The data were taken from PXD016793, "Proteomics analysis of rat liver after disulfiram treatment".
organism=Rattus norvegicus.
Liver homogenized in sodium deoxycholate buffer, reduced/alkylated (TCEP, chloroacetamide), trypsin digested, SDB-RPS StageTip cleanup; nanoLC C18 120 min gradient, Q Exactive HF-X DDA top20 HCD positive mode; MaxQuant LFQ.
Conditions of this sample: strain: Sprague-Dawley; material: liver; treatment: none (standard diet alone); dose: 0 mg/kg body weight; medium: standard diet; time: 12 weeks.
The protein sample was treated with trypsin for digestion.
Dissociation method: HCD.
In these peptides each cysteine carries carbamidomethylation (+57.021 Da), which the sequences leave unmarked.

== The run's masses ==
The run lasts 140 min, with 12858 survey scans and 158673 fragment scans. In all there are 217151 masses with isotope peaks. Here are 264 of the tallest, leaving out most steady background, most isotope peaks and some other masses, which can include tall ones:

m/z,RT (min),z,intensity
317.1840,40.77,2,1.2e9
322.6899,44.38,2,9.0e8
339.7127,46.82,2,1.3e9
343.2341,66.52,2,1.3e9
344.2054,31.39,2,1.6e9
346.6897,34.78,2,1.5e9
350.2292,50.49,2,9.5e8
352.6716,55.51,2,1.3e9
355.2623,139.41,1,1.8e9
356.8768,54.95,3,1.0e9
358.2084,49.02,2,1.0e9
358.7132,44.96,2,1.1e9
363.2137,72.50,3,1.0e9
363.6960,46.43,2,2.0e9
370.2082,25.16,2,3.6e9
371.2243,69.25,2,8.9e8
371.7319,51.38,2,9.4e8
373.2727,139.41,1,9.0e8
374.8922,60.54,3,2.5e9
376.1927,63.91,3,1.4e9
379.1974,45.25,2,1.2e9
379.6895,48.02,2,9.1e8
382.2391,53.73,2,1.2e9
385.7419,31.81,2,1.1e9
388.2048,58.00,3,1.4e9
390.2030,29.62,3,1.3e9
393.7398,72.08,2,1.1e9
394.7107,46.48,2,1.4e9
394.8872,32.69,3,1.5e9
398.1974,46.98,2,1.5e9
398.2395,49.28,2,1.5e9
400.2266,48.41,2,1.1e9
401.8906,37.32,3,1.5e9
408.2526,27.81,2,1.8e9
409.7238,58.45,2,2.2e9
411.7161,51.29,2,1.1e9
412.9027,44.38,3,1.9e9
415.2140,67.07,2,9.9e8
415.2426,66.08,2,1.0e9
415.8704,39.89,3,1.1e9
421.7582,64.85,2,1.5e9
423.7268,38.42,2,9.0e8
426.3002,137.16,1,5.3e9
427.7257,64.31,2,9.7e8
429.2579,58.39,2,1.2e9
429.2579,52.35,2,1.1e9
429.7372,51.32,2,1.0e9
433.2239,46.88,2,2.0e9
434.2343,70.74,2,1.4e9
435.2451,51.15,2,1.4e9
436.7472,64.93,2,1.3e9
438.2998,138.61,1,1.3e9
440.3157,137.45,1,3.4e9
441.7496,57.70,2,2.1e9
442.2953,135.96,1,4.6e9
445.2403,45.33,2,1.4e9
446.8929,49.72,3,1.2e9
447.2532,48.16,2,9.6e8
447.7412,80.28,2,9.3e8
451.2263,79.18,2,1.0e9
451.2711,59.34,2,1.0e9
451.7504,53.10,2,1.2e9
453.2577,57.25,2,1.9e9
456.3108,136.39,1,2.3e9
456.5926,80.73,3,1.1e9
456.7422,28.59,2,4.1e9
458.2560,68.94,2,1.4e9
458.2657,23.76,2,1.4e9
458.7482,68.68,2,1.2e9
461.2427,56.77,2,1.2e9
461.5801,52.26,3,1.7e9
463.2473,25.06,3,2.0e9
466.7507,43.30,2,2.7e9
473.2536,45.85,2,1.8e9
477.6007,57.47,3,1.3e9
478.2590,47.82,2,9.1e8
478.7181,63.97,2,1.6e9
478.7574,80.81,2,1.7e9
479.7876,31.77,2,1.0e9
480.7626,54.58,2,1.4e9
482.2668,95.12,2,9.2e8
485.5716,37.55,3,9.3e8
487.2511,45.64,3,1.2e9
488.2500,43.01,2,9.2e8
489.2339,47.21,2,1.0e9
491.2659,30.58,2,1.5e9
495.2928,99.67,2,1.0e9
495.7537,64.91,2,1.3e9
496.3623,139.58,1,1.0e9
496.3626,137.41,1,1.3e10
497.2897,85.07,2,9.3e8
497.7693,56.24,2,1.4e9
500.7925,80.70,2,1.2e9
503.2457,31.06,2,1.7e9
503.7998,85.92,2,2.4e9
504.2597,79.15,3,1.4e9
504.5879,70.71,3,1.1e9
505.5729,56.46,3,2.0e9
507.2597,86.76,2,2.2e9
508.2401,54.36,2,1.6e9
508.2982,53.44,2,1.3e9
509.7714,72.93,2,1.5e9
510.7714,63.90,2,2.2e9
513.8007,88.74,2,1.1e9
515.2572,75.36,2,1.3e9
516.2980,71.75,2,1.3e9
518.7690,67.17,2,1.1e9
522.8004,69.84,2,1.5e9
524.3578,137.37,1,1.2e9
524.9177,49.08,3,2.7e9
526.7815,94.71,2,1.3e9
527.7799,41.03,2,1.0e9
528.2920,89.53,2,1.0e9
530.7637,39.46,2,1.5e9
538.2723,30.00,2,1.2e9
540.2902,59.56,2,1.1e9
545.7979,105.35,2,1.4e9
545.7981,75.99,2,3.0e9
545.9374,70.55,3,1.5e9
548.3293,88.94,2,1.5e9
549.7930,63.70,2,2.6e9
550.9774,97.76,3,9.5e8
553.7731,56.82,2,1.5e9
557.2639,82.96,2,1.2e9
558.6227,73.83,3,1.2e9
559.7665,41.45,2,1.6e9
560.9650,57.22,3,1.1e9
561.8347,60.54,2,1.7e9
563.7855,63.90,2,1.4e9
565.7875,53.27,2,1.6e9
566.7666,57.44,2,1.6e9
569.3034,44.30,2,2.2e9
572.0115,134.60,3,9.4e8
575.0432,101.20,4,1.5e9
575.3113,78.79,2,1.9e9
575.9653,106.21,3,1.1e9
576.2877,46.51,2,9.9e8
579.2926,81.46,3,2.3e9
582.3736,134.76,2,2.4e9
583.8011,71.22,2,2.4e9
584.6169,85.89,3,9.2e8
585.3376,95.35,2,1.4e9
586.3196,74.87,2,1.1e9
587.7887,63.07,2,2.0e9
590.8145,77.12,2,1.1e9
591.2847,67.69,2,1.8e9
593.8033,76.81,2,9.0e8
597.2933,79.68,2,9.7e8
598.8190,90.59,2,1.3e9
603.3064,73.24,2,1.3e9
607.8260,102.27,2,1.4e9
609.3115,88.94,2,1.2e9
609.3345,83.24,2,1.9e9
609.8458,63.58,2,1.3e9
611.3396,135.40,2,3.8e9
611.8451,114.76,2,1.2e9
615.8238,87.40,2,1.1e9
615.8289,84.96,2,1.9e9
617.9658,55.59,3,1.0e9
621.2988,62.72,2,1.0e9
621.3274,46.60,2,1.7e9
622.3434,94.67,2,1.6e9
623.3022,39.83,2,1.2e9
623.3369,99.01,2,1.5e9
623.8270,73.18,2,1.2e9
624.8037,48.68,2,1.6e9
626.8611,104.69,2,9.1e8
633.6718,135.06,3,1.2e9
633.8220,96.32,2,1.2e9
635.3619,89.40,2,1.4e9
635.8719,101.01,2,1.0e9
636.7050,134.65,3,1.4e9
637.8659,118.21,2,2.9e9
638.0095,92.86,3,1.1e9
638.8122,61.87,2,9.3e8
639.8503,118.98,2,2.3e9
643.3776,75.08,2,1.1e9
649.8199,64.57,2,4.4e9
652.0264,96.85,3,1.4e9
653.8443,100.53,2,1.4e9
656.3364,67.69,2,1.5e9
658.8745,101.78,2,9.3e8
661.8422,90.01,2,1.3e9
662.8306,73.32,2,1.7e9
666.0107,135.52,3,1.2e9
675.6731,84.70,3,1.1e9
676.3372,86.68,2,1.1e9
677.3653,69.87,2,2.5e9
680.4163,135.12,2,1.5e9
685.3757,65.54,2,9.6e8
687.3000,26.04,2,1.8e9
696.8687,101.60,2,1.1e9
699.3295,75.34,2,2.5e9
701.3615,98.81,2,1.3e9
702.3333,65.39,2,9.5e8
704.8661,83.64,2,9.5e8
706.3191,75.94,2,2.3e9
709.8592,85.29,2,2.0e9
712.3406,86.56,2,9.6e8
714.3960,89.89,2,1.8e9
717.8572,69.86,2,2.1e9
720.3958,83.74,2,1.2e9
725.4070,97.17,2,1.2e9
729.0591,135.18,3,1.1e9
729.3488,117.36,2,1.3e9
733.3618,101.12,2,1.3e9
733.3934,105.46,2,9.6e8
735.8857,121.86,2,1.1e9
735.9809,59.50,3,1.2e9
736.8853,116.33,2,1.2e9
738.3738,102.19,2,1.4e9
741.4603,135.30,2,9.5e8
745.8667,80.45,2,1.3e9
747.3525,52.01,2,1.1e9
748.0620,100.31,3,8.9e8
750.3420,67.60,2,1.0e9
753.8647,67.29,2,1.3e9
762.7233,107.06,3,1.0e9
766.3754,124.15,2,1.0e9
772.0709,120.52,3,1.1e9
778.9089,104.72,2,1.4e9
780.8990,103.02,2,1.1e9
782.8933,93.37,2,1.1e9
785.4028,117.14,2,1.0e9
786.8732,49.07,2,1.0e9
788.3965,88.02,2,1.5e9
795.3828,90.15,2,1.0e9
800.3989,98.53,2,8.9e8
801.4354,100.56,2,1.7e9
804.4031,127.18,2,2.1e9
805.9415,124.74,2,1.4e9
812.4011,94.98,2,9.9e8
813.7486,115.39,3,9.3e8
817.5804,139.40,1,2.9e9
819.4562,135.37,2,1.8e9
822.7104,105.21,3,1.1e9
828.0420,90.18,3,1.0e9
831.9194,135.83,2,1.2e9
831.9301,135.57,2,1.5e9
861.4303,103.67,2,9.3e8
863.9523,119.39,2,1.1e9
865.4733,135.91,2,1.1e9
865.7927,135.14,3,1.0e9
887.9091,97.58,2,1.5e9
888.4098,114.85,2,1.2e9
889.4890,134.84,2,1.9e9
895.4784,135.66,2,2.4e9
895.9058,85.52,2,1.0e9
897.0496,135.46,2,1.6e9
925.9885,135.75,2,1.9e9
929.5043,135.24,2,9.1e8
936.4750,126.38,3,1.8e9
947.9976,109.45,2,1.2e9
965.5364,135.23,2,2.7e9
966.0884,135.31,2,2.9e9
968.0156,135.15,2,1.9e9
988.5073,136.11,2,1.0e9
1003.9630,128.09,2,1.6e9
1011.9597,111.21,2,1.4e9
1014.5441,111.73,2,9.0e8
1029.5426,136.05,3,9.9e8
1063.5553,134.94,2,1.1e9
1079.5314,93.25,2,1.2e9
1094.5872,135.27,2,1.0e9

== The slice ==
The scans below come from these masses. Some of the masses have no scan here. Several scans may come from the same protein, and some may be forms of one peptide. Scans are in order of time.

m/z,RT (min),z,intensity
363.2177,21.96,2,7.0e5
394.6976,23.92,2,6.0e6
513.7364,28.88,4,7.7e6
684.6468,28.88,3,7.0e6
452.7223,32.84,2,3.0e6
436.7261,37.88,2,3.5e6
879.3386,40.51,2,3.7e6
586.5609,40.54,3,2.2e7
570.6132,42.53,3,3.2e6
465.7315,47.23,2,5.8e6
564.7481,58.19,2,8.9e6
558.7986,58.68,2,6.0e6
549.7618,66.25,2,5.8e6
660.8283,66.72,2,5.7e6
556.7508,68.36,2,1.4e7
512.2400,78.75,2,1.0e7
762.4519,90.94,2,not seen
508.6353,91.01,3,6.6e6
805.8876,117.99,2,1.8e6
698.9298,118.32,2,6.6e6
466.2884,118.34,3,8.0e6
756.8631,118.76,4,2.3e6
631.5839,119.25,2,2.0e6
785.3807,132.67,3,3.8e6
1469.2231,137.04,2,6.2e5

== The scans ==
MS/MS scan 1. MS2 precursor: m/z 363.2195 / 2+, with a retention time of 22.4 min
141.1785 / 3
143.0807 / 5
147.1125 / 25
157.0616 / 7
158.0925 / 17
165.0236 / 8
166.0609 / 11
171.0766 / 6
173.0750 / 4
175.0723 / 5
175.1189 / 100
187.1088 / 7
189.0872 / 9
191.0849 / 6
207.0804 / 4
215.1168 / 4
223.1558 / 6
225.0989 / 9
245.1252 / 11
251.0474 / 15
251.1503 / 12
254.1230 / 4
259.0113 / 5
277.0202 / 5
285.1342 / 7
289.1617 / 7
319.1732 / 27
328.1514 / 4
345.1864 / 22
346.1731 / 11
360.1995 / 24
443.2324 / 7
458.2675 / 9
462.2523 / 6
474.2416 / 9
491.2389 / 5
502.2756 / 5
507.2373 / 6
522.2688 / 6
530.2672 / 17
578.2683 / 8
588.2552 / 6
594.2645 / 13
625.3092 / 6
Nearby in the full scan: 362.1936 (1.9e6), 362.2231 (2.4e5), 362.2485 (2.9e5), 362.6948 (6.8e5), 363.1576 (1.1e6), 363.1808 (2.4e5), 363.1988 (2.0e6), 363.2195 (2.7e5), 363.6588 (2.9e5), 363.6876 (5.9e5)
What it could be: none found

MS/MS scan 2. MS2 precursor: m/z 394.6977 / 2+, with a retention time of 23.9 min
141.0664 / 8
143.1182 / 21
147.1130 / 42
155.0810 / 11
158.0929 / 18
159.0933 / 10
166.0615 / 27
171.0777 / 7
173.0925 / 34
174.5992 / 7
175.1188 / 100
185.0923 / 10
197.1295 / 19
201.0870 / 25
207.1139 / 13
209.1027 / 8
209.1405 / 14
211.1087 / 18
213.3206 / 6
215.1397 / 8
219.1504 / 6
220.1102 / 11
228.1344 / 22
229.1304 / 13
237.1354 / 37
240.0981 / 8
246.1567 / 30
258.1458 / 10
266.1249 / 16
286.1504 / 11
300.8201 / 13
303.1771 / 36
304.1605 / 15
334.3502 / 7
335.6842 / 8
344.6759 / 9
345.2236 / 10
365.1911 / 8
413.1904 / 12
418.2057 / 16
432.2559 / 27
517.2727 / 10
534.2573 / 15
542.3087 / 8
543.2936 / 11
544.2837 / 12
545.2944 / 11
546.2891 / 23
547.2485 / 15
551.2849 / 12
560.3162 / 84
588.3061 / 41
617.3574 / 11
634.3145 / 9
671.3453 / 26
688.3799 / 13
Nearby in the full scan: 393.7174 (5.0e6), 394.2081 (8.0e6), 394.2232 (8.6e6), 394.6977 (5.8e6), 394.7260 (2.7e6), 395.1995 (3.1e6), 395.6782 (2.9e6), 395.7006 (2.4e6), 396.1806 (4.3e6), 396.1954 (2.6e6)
What it could be:
* AEAVDGAR (99%)
Peak annotations: 158.0929: y1-17; 173.0925: a2; 175.1188: y1; 201.0870: b2; 229.1304: y2-17; 246.1567: y2; 286.1504: y3-17; 303.1771: y3; 418.2057: y4; 517.2727: y5; 588.3061: y6

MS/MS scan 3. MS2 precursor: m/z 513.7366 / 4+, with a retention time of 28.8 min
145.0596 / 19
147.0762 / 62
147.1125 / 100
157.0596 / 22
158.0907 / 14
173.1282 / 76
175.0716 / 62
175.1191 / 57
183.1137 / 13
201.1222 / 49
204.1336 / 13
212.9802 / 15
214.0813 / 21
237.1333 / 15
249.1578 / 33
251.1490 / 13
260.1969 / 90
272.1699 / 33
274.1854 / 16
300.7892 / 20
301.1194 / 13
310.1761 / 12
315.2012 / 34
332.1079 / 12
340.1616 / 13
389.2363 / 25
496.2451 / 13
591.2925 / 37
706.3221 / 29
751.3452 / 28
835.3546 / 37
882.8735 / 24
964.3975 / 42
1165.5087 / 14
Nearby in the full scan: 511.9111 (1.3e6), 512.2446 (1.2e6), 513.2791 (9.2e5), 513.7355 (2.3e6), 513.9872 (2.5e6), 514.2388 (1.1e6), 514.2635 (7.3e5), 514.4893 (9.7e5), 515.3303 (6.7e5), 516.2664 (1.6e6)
What it could be:
* LSSGNEEDKKEEDSDEIK (90%)
Peak annotations: 145.0596: internal SG; 147.0762: internal SS-28; 147.1125: y1; 157.0596: internal SS-18; 173.1282: a2; 175.0716: internal SS; 183.1137: b2-18; 201.1222: b2; 260.1969: y2; 332.1079: internal EDS; 389.2363: y3; 591.2925: y5; 706.3221: y6; 835.3546: y7; 882.8735: y15^2; 964.3975: y8

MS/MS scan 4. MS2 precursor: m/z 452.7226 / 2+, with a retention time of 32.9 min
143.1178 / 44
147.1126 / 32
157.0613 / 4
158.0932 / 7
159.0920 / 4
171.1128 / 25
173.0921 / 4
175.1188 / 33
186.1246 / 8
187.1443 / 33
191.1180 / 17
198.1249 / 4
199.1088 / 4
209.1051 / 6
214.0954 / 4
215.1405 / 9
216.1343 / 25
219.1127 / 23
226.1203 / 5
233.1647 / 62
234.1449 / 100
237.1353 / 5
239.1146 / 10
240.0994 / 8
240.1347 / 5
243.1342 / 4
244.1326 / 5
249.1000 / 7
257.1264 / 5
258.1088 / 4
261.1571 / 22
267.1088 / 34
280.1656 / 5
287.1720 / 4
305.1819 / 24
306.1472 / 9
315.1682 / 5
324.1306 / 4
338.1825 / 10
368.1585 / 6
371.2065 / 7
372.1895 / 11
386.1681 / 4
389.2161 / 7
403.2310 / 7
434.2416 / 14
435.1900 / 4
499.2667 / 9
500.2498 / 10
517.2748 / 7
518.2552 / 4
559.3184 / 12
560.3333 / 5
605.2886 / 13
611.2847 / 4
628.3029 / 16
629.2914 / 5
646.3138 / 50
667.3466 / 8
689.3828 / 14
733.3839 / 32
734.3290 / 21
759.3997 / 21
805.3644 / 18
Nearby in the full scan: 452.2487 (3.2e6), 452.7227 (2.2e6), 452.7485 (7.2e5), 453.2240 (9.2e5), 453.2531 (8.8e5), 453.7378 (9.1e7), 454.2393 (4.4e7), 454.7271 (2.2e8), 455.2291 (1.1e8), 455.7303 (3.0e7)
What it could be:
* VAESDLDR (99%)
Peak annotations: 143.1178: a2; 158.0932: y1-17; 171.1128: b2; 175.1188: y1; 403.2310: y3; 500.2498: y4-18; 518.2552: y4; 605.2886: y5; 734.3290: y6; 805.3644: y7

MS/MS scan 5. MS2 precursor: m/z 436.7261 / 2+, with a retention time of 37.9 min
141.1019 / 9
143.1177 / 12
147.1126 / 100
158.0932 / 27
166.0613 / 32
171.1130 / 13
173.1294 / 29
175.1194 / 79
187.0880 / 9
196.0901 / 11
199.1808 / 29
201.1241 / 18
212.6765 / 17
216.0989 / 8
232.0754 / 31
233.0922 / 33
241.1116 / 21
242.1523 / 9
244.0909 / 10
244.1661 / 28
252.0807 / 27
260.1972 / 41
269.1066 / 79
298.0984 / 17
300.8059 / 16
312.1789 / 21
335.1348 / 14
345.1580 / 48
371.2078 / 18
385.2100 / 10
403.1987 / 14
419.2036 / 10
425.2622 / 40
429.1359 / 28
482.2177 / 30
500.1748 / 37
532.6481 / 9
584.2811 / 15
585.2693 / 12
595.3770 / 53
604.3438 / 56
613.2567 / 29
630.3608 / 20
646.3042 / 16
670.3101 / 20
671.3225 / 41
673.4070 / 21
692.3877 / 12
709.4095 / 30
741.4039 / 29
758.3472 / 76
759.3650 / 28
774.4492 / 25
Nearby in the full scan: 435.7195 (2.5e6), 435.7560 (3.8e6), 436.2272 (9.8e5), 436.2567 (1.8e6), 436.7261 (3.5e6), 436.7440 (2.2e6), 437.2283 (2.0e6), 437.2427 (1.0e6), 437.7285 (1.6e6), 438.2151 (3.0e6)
What it could be:
* MHCAILK (99%)
Peak annotations: 147.1126: y1; 241.1116: a2; 260.1972: y2; 269.1066: b2; 345.1580: internal CAI; 371.2078: y6^2; 429.1359: b3; 482.2177: internal HCAI; 500.1748: b4; 604.3438: y5; 613.2567: b5; 741.4039: y6

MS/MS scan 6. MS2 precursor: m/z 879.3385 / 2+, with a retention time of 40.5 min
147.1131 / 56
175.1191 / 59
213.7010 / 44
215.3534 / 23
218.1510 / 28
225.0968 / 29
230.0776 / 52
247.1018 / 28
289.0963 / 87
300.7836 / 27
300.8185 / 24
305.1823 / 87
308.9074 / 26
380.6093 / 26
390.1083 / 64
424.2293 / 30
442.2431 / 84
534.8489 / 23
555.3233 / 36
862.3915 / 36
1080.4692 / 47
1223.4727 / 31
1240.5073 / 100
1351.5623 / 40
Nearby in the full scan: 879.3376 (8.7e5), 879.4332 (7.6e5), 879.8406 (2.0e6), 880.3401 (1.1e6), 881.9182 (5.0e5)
What it could be:
* DNCQCSDCYLHSAK (99%)
Peak annotations: 147.1131: y1; 218.1510: y2; 225.0968: internal HS; 230.0776: b2; 289.0963: internal CQ; 305.1823: y3; 390.1083: b3; 424.2293: y4-18; 442.2431: y4; 555.3233: y5; 1080.4692: y9; 1223.4727: y10-17; 1240.5073: y10; 1351.5623: y11-17

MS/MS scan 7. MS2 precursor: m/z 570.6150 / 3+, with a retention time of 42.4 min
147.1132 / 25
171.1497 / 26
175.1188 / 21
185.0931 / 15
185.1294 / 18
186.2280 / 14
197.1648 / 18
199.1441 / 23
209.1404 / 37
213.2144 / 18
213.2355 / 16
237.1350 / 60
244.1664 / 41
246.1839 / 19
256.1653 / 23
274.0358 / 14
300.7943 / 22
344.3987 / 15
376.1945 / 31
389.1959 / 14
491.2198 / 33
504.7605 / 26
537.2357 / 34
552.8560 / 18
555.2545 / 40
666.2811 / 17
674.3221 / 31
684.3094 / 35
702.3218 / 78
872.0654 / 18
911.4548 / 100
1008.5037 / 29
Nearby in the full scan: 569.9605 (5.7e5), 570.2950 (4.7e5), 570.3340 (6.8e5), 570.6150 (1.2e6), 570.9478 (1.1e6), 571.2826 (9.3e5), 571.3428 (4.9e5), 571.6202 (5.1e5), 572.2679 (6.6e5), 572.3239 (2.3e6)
What it could be:
* HVSSGSFPPSTNEHVK (90%)
Peak annotations: 147.1132: y1; 185.0931: internal PS; 209.1404: a2; 237.1350: b2; 246.1839: y2; 504.7605: y9^2; 555.2545: b6; 666.2811: internal PSTNEH; 684.3094: b7-18; 702.3218: b7; 911.4548: y8; 1008.5037: y9

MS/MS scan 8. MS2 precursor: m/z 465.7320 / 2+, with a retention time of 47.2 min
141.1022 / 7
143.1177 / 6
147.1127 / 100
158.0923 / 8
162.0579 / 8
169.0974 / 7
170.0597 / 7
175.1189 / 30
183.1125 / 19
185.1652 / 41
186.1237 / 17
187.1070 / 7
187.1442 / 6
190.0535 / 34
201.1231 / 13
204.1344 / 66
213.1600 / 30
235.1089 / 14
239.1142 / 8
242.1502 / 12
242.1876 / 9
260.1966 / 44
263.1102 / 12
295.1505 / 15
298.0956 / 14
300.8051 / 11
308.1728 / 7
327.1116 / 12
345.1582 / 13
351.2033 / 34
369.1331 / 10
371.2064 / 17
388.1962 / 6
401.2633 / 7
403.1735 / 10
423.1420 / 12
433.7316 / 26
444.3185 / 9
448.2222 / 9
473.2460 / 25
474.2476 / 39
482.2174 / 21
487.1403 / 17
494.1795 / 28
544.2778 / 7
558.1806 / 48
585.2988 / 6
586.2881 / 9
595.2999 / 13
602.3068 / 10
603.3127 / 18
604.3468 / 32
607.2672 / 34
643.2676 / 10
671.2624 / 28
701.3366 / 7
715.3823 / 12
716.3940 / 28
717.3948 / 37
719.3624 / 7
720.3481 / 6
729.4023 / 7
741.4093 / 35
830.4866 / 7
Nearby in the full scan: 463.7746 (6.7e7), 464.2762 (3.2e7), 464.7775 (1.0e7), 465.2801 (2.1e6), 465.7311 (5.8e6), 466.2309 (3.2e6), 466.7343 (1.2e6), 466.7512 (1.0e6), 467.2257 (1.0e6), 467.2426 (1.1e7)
Relative to scan 5, the neutral mass is about 58.01 Da heavier. The peaks in common include scan 5's y1, y2, y5, y6 and y6^2. Moved by the same mass: scan 5's b2 to 327.1116, b3 to 487.1403, b4 to 558.1806, b5 to 671.2624.
What it could be:
* (+42.01)-M(+15.99)HCAILK (99%)
Peak annotations: 147.1127: y1; 162.0579: a1; 190.0535: b1; 242.1876: y2-18; 260.1966: y2; 327.1116: b2; 345.1582: internal CAI; 369.1331: internal HCA; 371.2064: y6^2; 423.1420: b3-64; 433.7316: p-64^2; 444.3185: y4; 482.2174: internal HCAI; 487.1403: b3; 494.1795: b4-64; 558.1806: b4; 604.3468: y5; 607.2672: b5-64; 643.2676: a5; 671.2624: b5; 720.3481: b6-64; 741.4093: y6

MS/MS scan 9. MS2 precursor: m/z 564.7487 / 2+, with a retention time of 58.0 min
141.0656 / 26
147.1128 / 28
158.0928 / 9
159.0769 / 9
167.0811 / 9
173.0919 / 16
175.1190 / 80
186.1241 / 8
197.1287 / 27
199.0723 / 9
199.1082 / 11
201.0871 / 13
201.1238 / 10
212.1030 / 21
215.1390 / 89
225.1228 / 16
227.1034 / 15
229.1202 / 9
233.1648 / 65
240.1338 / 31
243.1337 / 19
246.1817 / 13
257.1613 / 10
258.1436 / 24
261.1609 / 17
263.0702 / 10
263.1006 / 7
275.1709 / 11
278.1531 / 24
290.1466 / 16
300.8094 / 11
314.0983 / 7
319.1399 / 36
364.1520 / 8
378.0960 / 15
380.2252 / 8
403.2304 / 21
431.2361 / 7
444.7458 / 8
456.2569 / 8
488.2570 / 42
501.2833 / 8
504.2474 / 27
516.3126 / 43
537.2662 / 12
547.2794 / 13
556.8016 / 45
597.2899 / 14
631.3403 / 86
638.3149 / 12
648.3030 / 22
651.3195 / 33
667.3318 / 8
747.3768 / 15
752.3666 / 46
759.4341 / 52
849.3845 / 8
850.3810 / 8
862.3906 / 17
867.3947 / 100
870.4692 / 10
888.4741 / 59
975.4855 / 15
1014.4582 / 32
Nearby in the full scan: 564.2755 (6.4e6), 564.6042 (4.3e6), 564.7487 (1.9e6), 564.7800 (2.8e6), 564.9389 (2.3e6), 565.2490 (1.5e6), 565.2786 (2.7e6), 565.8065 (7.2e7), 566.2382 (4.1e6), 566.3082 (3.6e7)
What it could be:
* M(+15.99)DDLTFDQK (90%)
Peak annotations: 147.1128: y1; 199.0723: b2-64; 257.1613: y2-18; 258.1436: y2-17; 263.0702: b2; 275.1709: y2; 314.0983: b3-64; 378.0960: b3; 537.2662: y4; 638.3149: y5
Likely interfering peptide: IFDTYGGAQR [z=2] - 175.1190: y1; 261.1609: b2; 431.2361: y4; 488.2570: y5; 651.3195: y6; 752.3666: y7; 867.3947: y8; 1014.4582: y9

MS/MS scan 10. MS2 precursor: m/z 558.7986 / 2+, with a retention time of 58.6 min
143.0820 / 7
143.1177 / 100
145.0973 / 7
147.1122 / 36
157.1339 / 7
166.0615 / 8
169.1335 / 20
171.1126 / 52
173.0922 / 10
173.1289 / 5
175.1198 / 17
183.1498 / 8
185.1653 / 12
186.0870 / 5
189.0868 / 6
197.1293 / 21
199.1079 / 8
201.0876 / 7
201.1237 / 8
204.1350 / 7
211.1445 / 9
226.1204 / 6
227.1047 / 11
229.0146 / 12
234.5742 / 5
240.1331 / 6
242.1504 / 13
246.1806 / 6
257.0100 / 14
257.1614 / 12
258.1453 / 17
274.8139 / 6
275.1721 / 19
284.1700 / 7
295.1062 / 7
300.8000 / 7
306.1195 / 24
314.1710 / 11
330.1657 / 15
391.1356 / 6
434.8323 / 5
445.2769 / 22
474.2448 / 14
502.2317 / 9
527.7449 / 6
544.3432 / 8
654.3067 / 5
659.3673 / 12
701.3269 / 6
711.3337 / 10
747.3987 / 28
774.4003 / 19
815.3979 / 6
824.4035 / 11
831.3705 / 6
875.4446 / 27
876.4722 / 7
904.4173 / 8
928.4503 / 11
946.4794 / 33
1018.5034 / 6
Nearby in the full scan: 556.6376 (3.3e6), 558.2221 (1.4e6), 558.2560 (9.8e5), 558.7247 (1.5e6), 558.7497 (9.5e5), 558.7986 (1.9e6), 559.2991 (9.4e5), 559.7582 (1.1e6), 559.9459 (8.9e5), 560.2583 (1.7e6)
What it could be: not identified

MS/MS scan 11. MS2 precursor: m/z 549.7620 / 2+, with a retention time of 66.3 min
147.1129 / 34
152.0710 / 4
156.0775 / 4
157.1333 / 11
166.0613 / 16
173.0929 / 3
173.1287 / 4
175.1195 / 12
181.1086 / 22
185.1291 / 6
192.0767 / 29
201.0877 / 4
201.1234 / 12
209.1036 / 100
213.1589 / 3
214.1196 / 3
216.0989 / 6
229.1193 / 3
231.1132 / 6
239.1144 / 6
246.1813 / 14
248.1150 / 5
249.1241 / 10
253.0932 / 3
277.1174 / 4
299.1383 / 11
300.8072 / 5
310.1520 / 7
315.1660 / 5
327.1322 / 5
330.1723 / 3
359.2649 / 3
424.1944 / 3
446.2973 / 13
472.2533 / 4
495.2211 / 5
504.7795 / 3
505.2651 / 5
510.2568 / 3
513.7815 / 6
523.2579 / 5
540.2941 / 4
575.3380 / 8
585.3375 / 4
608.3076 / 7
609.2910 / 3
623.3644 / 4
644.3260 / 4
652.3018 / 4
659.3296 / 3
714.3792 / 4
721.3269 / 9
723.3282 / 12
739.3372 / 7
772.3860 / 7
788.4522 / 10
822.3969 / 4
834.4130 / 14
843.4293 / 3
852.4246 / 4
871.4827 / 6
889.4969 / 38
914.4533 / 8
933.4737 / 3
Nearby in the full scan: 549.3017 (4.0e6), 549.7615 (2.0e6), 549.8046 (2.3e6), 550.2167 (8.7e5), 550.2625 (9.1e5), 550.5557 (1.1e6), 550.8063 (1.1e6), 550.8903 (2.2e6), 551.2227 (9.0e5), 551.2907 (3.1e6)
What it could be:
* EFVDLM(+15.99)NSK (99%)
Peak annotations: 147.1129: y1; 239.1144: y4-18^2; 248.1150: y4^2; 249.1241: a2; 277.1174: b2; 330.1723: y3-18; 495.2211: y4; 608.3076: y5; 659.3296: y6-64; 723.3282: y6; 822.3969: y7

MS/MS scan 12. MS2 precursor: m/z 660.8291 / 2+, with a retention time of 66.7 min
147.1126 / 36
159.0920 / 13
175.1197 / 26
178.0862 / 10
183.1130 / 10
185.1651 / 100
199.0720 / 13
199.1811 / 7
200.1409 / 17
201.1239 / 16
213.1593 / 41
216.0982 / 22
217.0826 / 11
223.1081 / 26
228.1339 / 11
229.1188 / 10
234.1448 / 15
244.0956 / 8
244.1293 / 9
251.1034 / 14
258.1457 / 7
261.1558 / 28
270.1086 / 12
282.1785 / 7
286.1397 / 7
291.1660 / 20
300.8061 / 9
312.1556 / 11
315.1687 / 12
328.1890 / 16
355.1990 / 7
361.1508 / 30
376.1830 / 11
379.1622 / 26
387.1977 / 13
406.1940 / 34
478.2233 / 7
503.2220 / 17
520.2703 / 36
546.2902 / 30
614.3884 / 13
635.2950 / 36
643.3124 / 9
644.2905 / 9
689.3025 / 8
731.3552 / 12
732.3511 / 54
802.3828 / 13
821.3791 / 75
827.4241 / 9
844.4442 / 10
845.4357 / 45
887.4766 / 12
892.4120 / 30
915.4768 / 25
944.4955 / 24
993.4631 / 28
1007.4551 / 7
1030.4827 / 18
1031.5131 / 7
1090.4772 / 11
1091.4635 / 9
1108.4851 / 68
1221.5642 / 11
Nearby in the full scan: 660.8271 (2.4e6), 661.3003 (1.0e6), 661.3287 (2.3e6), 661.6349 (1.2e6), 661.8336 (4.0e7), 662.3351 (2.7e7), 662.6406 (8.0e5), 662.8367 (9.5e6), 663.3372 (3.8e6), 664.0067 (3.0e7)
What it could be:
* VLDTAWDGTQSK (90%)
Peak annotations: 147.1126: y1; 159.0920: imm W; 185.1651: a2; 199.0720: internal DT-18; 201.1239: internal LD-28; 213.1593: b2; 216.0982: internal QS; 217.0826: internal DT; 229.1188: internal LD; 234.1448: y2; 328.1890: b3; 520.2703: y5; 635.2950: y6; 821.3791: y7; 892.4120: y8; 993.4631: y9; 1090.4772: y10-18; 1091.4635: y10-17; 1108.4851: y10; 1221.5642: y11

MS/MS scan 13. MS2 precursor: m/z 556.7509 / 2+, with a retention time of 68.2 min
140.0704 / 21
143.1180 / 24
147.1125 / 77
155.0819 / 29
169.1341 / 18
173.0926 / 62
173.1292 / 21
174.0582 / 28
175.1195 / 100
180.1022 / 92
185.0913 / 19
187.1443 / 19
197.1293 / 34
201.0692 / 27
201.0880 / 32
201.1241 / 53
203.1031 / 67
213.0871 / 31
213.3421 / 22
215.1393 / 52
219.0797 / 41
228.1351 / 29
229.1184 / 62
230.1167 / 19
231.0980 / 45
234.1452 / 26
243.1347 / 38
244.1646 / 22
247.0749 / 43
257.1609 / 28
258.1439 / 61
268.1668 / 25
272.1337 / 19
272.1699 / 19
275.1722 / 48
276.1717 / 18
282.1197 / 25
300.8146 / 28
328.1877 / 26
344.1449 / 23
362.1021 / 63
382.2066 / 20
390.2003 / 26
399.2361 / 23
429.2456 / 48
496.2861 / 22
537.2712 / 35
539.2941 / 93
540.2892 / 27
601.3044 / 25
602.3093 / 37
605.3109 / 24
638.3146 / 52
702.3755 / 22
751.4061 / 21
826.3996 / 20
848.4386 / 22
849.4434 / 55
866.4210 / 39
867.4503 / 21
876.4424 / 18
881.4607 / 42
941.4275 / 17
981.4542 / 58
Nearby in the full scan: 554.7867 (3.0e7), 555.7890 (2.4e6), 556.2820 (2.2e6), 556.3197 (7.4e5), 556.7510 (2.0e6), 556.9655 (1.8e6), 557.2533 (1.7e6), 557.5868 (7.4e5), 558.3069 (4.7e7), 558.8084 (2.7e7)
Against scan 9, the neutral mass is about 16.00 Da lighter. The peaks in common include that scan's y1, y2, y4 and y5. Shifted by that mass: that scan's b2 to 247.0749, b3 to 362.1021.
What it could be:
* MDDLTFDQK (99%)
Peak annotations: 147.1125: y1; 219.0797: a2; 247.0749: b2; 257.1609: y2-18; 258.1439: y2-17; 275.1722: y2; 344.1449: internal DDL; 362.1021: b3; 390.2003: y3; 537.2712: y4; 638.3146: y5; 751.4061: y6; 866.4210: y7; 981.4542: y8

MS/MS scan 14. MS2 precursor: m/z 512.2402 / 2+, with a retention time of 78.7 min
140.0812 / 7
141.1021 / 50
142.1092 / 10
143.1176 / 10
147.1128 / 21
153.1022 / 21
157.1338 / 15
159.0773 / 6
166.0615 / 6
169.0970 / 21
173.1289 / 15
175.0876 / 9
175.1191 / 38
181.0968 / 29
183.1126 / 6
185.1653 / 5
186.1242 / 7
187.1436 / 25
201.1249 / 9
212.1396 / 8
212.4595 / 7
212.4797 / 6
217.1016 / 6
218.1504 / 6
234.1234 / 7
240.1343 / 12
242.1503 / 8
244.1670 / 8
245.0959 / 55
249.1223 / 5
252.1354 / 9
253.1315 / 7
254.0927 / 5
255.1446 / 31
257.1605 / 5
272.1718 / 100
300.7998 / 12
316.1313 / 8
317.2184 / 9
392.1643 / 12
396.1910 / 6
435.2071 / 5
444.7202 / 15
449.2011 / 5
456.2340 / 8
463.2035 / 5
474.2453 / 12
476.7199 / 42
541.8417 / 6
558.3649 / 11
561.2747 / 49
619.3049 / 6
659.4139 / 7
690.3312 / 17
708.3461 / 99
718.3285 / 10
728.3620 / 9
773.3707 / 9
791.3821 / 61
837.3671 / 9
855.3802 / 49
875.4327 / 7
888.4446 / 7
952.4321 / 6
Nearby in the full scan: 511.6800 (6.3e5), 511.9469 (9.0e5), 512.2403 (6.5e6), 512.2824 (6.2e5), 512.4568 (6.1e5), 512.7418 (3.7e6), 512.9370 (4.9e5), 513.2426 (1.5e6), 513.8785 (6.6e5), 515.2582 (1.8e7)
What it could be: unknown

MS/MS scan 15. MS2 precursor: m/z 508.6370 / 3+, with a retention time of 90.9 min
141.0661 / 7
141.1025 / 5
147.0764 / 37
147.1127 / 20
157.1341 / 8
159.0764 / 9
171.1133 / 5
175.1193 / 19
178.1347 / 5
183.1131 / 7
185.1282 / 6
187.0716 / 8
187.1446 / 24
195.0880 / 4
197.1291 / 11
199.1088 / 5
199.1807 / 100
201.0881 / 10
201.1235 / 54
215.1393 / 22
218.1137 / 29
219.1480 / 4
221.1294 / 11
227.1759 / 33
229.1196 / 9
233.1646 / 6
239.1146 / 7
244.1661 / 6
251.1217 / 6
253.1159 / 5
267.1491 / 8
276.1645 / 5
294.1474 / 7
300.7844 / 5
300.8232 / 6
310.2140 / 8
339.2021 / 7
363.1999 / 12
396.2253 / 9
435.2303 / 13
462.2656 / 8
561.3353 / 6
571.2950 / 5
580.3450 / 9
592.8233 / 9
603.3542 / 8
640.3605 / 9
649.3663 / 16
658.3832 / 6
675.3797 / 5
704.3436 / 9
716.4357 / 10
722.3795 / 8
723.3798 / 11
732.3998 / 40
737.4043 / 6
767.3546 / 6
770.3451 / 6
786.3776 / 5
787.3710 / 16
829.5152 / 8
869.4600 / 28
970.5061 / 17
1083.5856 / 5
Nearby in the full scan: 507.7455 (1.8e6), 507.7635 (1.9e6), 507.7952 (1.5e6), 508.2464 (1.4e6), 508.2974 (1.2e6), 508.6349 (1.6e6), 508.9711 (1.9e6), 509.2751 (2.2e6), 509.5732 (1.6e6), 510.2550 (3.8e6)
What it could be:
* LILTLTHGNVVSTR (99%)
Peak annotations: 175.1193: y1; 199.1807: a2; 227.1759: b2; 276.1645: y2; 363.1999: y3; 435.2303: y8^2; 462.2656: y4; 561.3353: y5; 592.8233: y11^2; 640.3605: y12-18^2; 649.3663: y12^2; 675.3797: y6; 732.3998: y7; 869.4600: y8; 970.5061: y9; 1083.5856: y10

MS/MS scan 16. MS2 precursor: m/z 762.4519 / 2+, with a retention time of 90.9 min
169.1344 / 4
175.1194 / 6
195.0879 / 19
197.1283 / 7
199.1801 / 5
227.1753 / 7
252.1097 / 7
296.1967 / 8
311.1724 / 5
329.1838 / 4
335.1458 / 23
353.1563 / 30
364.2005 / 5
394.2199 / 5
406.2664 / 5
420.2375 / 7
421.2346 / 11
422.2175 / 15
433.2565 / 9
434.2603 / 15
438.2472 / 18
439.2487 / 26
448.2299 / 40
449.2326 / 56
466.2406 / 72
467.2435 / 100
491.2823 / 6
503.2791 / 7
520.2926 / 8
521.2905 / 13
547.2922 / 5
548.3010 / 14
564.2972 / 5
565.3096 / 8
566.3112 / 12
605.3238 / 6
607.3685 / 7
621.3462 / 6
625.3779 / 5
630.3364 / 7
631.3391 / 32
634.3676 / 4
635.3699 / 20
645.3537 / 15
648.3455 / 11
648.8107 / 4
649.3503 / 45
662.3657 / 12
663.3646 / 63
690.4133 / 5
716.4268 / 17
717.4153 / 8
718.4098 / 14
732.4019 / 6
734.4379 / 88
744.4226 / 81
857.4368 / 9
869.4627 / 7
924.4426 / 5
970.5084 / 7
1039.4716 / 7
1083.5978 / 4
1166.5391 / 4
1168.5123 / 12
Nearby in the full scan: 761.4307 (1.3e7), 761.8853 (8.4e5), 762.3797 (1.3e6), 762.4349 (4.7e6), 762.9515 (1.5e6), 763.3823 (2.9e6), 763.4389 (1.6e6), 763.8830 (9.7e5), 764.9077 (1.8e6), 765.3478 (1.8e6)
Same neutral mass as scan 15, in a different charge state and at about the same time. Shared peaks include that scan's b2, y1, y7, y8, y9 and y10.
What it could be:
* LILTLTHGNVVSTR (90%)
Peak annotations: 175.1194: y1; 199.1801: a2; 227.1753: b2; 732.4019: y7; 869.4627: y8; 970.5084: y9; 1083.5978: y10

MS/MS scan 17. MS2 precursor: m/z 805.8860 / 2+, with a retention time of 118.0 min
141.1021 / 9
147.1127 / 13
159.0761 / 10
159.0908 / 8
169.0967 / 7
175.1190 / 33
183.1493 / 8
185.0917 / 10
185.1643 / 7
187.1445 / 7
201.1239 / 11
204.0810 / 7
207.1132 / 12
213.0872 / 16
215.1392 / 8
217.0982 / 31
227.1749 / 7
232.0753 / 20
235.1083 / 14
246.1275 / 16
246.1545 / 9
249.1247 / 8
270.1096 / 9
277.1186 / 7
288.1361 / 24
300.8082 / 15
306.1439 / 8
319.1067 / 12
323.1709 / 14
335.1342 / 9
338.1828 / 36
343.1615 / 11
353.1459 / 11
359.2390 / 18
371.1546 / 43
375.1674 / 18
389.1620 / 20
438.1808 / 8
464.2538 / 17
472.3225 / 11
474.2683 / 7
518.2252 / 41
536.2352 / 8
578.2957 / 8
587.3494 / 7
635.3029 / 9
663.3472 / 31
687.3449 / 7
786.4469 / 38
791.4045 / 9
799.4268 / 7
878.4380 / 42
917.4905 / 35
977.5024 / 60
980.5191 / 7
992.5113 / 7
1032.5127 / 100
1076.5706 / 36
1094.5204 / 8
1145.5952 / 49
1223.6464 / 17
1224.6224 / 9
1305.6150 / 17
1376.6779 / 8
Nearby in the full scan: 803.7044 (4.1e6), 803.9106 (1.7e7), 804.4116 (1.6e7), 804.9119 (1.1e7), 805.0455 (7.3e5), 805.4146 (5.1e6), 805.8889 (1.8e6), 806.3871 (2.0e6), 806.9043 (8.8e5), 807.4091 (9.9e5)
What it could be:
* FSACIDMGQELLAR (99%)
Peak annotations: 175.1190: y1; 207.1132: a2; 217.0982: b2-18; 235.1083: b2; 246.1545: y2; 288.1361: b3-18; 306.1439: b3; 319.1067: internal SAC; 359.2390: y3; 472.3225: y4; 786.4469: y7; 917.4905: y8; 1032.5127: y9; 1145.5952: y10; 1305.6150: y11; 1376.6779: y12

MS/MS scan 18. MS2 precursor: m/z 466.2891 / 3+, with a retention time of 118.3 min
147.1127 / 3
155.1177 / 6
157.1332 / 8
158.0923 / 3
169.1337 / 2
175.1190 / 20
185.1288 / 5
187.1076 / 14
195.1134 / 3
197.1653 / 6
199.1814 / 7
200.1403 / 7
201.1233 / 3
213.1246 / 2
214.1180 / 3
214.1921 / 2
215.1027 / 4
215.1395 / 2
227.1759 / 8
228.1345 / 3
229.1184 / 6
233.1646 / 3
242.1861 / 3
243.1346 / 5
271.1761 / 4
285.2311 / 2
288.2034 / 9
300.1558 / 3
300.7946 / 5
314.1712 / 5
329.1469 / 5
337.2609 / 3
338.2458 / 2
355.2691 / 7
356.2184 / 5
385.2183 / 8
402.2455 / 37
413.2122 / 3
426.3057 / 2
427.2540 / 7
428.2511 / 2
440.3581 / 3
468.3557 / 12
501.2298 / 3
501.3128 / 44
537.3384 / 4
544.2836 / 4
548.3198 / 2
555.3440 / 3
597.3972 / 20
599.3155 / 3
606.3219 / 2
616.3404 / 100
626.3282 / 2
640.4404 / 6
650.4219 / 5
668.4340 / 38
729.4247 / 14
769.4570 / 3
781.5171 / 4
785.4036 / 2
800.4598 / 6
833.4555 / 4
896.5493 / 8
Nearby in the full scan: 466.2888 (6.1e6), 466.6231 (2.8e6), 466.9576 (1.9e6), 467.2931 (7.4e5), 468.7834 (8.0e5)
What it could be:
* KLLLEALDVNIR (99%)
Peak annotations: 157.1332: internal AL-28; 158.0923: y1-17; 169.1337: b3-18^2; 175.1190: y1; 185.1288: internal AL; 187.1076: internal DV-28; 199.1814: internal LL-28; 200.1403: internal NI-28; 201.1233: internal LD-28; 214.1180: internal VN; 214.1921: a2; 215.1027: internal DV; 215.1395: internal LE-28; 227.1759: internal LL; 228.1345: internal NI; 229.1184: internal LD; 242.1861: b2; 243.1346: internal LE; 271.1761: y2-17; 288.2034: y2; 300.1558: internal ALD; 314.1712: internal LEA; 329.1469: internal DVN; 337.2609: b3-18; 338.2458: b3-17; 355.2691: b3; 356.2184: internal LLE; 385.2183: y3-17; 402.2455: y3; 427.2540: internal LLEA; 440.3581: a4; 468.3557: b4; 501.3128: y4; 597.3972: b5; 599.3155: y5-17; 616.3404: y5; 640.4404: a6; 650.4219: b6-18; 668.4340: b6; 729.4247: y6; 781.5171: b7; 800.4598: y7; 896.5493: b8

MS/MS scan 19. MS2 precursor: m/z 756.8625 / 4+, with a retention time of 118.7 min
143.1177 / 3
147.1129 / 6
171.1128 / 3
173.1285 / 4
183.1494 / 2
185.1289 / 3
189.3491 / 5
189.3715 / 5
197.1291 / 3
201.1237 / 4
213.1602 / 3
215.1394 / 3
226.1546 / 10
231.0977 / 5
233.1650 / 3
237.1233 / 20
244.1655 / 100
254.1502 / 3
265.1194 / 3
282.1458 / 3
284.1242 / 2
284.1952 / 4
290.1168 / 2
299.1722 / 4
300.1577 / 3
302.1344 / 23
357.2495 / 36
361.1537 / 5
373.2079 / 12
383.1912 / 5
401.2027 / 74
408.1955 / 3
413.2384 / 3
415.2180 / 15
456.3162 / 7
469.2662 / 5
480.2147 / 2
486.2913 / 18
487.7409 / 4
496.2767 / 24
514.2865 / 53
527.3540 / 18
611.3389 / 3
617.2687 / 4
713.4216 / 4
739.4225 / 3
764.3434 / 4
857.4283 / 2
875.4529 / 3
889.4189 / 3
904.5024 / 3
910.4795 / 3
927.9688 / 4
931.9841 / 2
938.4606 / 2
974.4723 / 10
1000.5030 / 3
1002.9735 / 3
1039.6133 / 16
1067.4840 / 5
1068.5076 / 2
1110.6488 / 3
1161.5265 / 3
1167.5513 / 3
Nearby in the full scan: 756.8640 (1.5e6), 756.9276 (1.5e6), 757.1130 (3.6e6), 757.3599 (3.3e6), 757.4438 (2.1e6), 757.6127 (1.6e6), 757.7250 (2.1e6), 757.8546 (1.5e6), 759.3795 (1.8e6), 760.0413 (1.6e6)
What it could be:
* TYQGLQSLEEVCVYHSGVPIFHEGM(+15.99)K (90%)
Peak annotations: 147.1129: y1; 237.1233: a2; 265.1194: b2; 480.2147: y4; 487.7409: y8^2; 617.2687: y5; 764.3434: y6; 910.4795: y8-64; 938.4606: y16^2; 974.4723: y8; 1002.9735: y17^2; 1067.4840: y18^2; 1167.5513: y20^2

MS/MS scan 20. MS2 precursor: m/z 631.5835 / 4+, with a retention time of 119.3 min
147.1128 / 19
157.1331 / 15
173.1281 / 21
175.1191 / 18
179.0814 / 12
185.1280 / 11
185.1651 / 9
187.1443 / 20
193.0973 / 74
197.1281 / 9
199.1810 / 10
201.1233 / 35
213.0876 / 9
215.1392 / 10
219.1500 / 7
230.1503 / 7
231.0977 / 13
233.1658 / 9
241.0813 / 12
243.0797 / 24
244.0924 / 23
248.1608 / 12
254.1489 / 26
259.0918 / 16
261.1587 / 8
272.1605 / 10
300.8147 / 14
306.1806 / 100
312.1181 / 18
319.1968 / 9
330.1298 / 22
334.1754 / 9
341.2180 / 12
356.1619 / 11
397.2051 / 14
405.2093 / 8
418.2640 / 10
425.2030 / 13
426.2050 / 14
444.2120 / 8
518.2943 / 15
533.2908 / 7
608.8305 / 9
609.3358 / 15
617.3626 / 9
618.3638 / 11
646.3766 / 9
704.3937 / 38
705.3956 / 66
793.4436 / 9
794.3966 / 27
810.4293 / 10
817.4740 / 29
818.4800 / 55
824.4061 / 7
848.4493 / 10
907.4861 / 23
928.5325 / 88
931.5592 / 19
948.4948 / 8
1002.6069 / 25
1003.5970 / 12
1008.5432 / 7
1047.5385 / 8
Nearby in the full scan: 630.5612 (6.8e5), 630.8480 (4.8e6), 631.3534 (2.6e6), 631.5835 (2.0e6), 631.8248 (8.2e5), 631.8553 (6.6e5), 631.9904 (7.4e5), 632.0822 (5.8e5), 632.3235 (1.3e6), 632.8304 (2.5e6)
What it could be:
* GADLSLAFQTYTIHRPGTEGFLK via the M+1 peak (60%)
* none of these (40%)
Peak annotations: 147.1128: y1; 244.0924: b3; 444.2120: b5; 810.4293: y14^2; 848.4493: y8

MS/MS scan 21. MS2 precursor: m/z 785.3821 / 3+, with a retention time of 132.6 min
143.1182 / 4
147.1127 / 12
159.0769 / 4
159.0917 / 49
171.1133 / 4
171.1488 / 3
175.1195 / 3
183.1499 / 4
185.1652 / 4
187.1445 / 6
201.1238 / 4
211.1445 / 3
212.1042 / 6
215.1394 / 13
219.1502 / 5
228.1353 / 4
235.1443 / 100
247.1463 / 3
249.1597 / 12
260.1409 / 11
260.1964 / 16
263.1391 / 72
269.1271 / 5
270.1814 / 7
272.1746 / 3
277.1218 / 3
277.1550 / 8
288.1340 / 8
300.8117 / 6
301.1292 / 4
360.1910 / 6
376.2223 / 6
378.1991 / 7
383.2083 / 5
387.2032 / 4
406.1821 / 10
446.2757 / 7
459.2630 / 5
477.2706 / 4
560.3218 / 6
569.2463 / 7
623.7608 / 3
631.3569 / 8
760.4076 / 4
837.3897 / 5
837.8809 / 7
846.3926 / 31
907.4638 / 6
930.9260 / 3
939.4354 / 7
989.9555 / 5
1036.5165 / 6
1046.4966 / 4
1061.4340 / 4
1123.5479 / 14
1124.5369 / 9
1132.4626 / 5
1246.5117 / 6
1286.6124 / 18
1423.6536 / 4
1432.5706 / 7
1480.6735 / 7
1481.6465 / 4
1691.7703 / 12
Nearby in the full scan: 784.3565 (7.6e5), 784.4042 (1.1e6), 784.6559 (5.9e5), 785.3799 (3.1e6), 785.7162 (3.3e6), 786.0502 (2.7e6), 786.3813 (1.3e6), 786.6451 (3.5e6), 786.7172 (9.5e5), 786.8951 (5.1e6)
What it could be:
* VYITWPNGHYSEFEANWLK (99%)
Peak annotations: 147.1127: y1; 159.0917: imm W; 187.1445: internal IT-28; 212.1042: internal PN; 215.1394: internal IT; 235.1443: a2; 249.1597: internal YI-28; 260.1409: internal TW-28; 260.1964: y2; 263.1391: b2; 277.1550: internal YI; 288.1340: internal TW; 301.1292: internal HY; 360.1910: internal YIT-18; 376.2223: b3; 378.1991: internal YIT; 406.1821: internal PNGH; 446.2757: y3; 459.2630: b4-18; 477.2706: b4; 560.3218: y4; 569.2463: internal PNGHY; 631.3569: y5; 760.4076: b6; 837.3897: y14-18^2; 837.8809: y14-17^2; 846.3926: y14^2; 907.4638: y7; 930.9260: y15-17^2; 939.4354: y15^2; 989.9555: y16^2; 1036.5165: y8; 1046.4966: y17^2; 1123.5479: y9; 1286.6124: y10; 1423.6536: y11; 1480.6735: y12; 1691.7703: y14

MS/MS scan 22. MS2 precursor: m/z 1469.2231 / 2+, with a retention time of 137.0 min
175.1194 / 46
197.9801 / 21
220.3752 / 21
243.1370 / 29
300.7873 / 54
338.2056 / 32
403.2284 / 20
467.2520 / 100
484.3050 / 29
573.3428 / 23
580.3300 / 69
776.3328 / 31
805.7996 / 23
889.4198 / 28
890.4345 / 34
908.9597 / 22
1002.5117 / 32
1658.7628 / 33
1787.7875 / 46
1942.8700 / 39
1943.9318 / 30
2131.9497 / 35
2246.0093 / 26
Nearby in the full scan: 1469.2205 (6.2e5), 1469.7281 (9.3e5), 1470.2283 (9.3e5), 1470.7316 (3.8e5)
What it could be:
* (-17.03)-QILEILNSTGVEYETFDILEDEEVR (90%)
Peak annotations: 175.1194: y1; 338.2056: b3; 403.2284: y3; 467.2520: b4; 580.3300: b5; 776.3328: y6; 889.4198: y7; 1002.5117: y8; 1942.8700: y16

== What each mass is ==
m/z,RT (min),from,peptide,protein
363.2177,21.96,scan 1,no label,-
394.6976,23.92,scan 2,AEAVDGAR,Bbox1
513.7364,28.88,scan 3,LSSGNEEDKKEEDSDEIK,Chordc1
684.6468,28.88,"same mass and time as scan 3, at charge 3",LSSGNEEDKKEEDSDEIK,Chordc1
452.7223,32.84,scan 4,VAESDLDR,Elmod2
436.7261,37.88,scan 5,MHCAILK,Bbox1
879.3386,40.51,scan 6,DNCQCSDCYLHSAK,Bbox1
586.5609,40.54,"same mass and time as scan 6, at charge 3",DNCQCSDCYLHSAK,Bbox1
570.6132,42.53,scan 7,HVSSGSFPPSTNEHVK,Glrx3
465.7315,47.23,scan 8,(+42.01)-M(+15.99)HCAILK,Bbox1
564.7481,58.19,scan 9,M(+15.99)DDLTFDQK,Bbox1
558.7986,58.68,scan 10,no label,-
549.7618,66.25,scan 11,EFVDLM(+15.99)NSK,Bbox1
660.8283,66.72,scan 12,VLDTAWDGTQSK,Sptbn2
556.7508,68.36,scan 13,MDDLTFDQK,Bbox1
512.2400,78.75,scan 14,no label,-
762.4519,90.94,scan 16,LILTLTHGNVVSTR,Fabp3
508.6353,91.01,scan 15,LILTLTHGNVVSTR,Fabp3
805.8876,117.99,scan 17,FSACIDMGQELLAR,Sptbn2
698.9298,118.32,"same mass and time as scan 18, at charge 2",KLLLEALDVNIR,Bbox1
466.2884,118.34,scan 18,KLLLEALDVNIR,Bbox1
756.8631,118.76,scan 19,TYQGLQSLEEVCVYHSGVPIFHEGM(+15.99)K,Chordc1
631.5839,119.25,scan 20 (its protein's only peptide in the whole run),GADLSLAFQTYTIHRPGTEGFLK via the M+1 peak (uncertain),"Nek3, if the peptide is right (rests on one peptide)"
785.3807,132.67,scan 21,VYITWPNGHYSEFEANWLK,Bbox1
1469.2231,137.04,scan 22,(-17.03)-QILEILNSTGVEYETFDILEDEEVR,Glrx3

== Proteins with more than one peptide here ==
- Scans 2, 5, 6, 8, 9, 11, 13, 18 and 21: 7 peptides of Gamma-butyrobetaine dioxygenase (Bbox1, Q9QZU7). These scans cover residues 1-15, 36-49, 52-72, 74-92 and 316-324 of its 387 residues.
- Scans 3 and 19: 2 peptides of Cysteine and histidine-rich domain-containing protein 1 (Chordc1, D4A4T9). These scans cover residues 135-152 and 165-190 of its 331 residues.
- Scans 7 and 22: 2 peptides of Glutaredoxin-3 (Glrx3, Q9JLZ1). These scans cover residues 117-132 and 268-292 of its 337 residues.
- Scans 12 and 17: 2 peptides of Spectrin beta chain, non-erythrocytic 2 (Sptbn2, Q9QWN8). These scans cover residues 1963-1976 and 2118-2129 of its 2388 residues.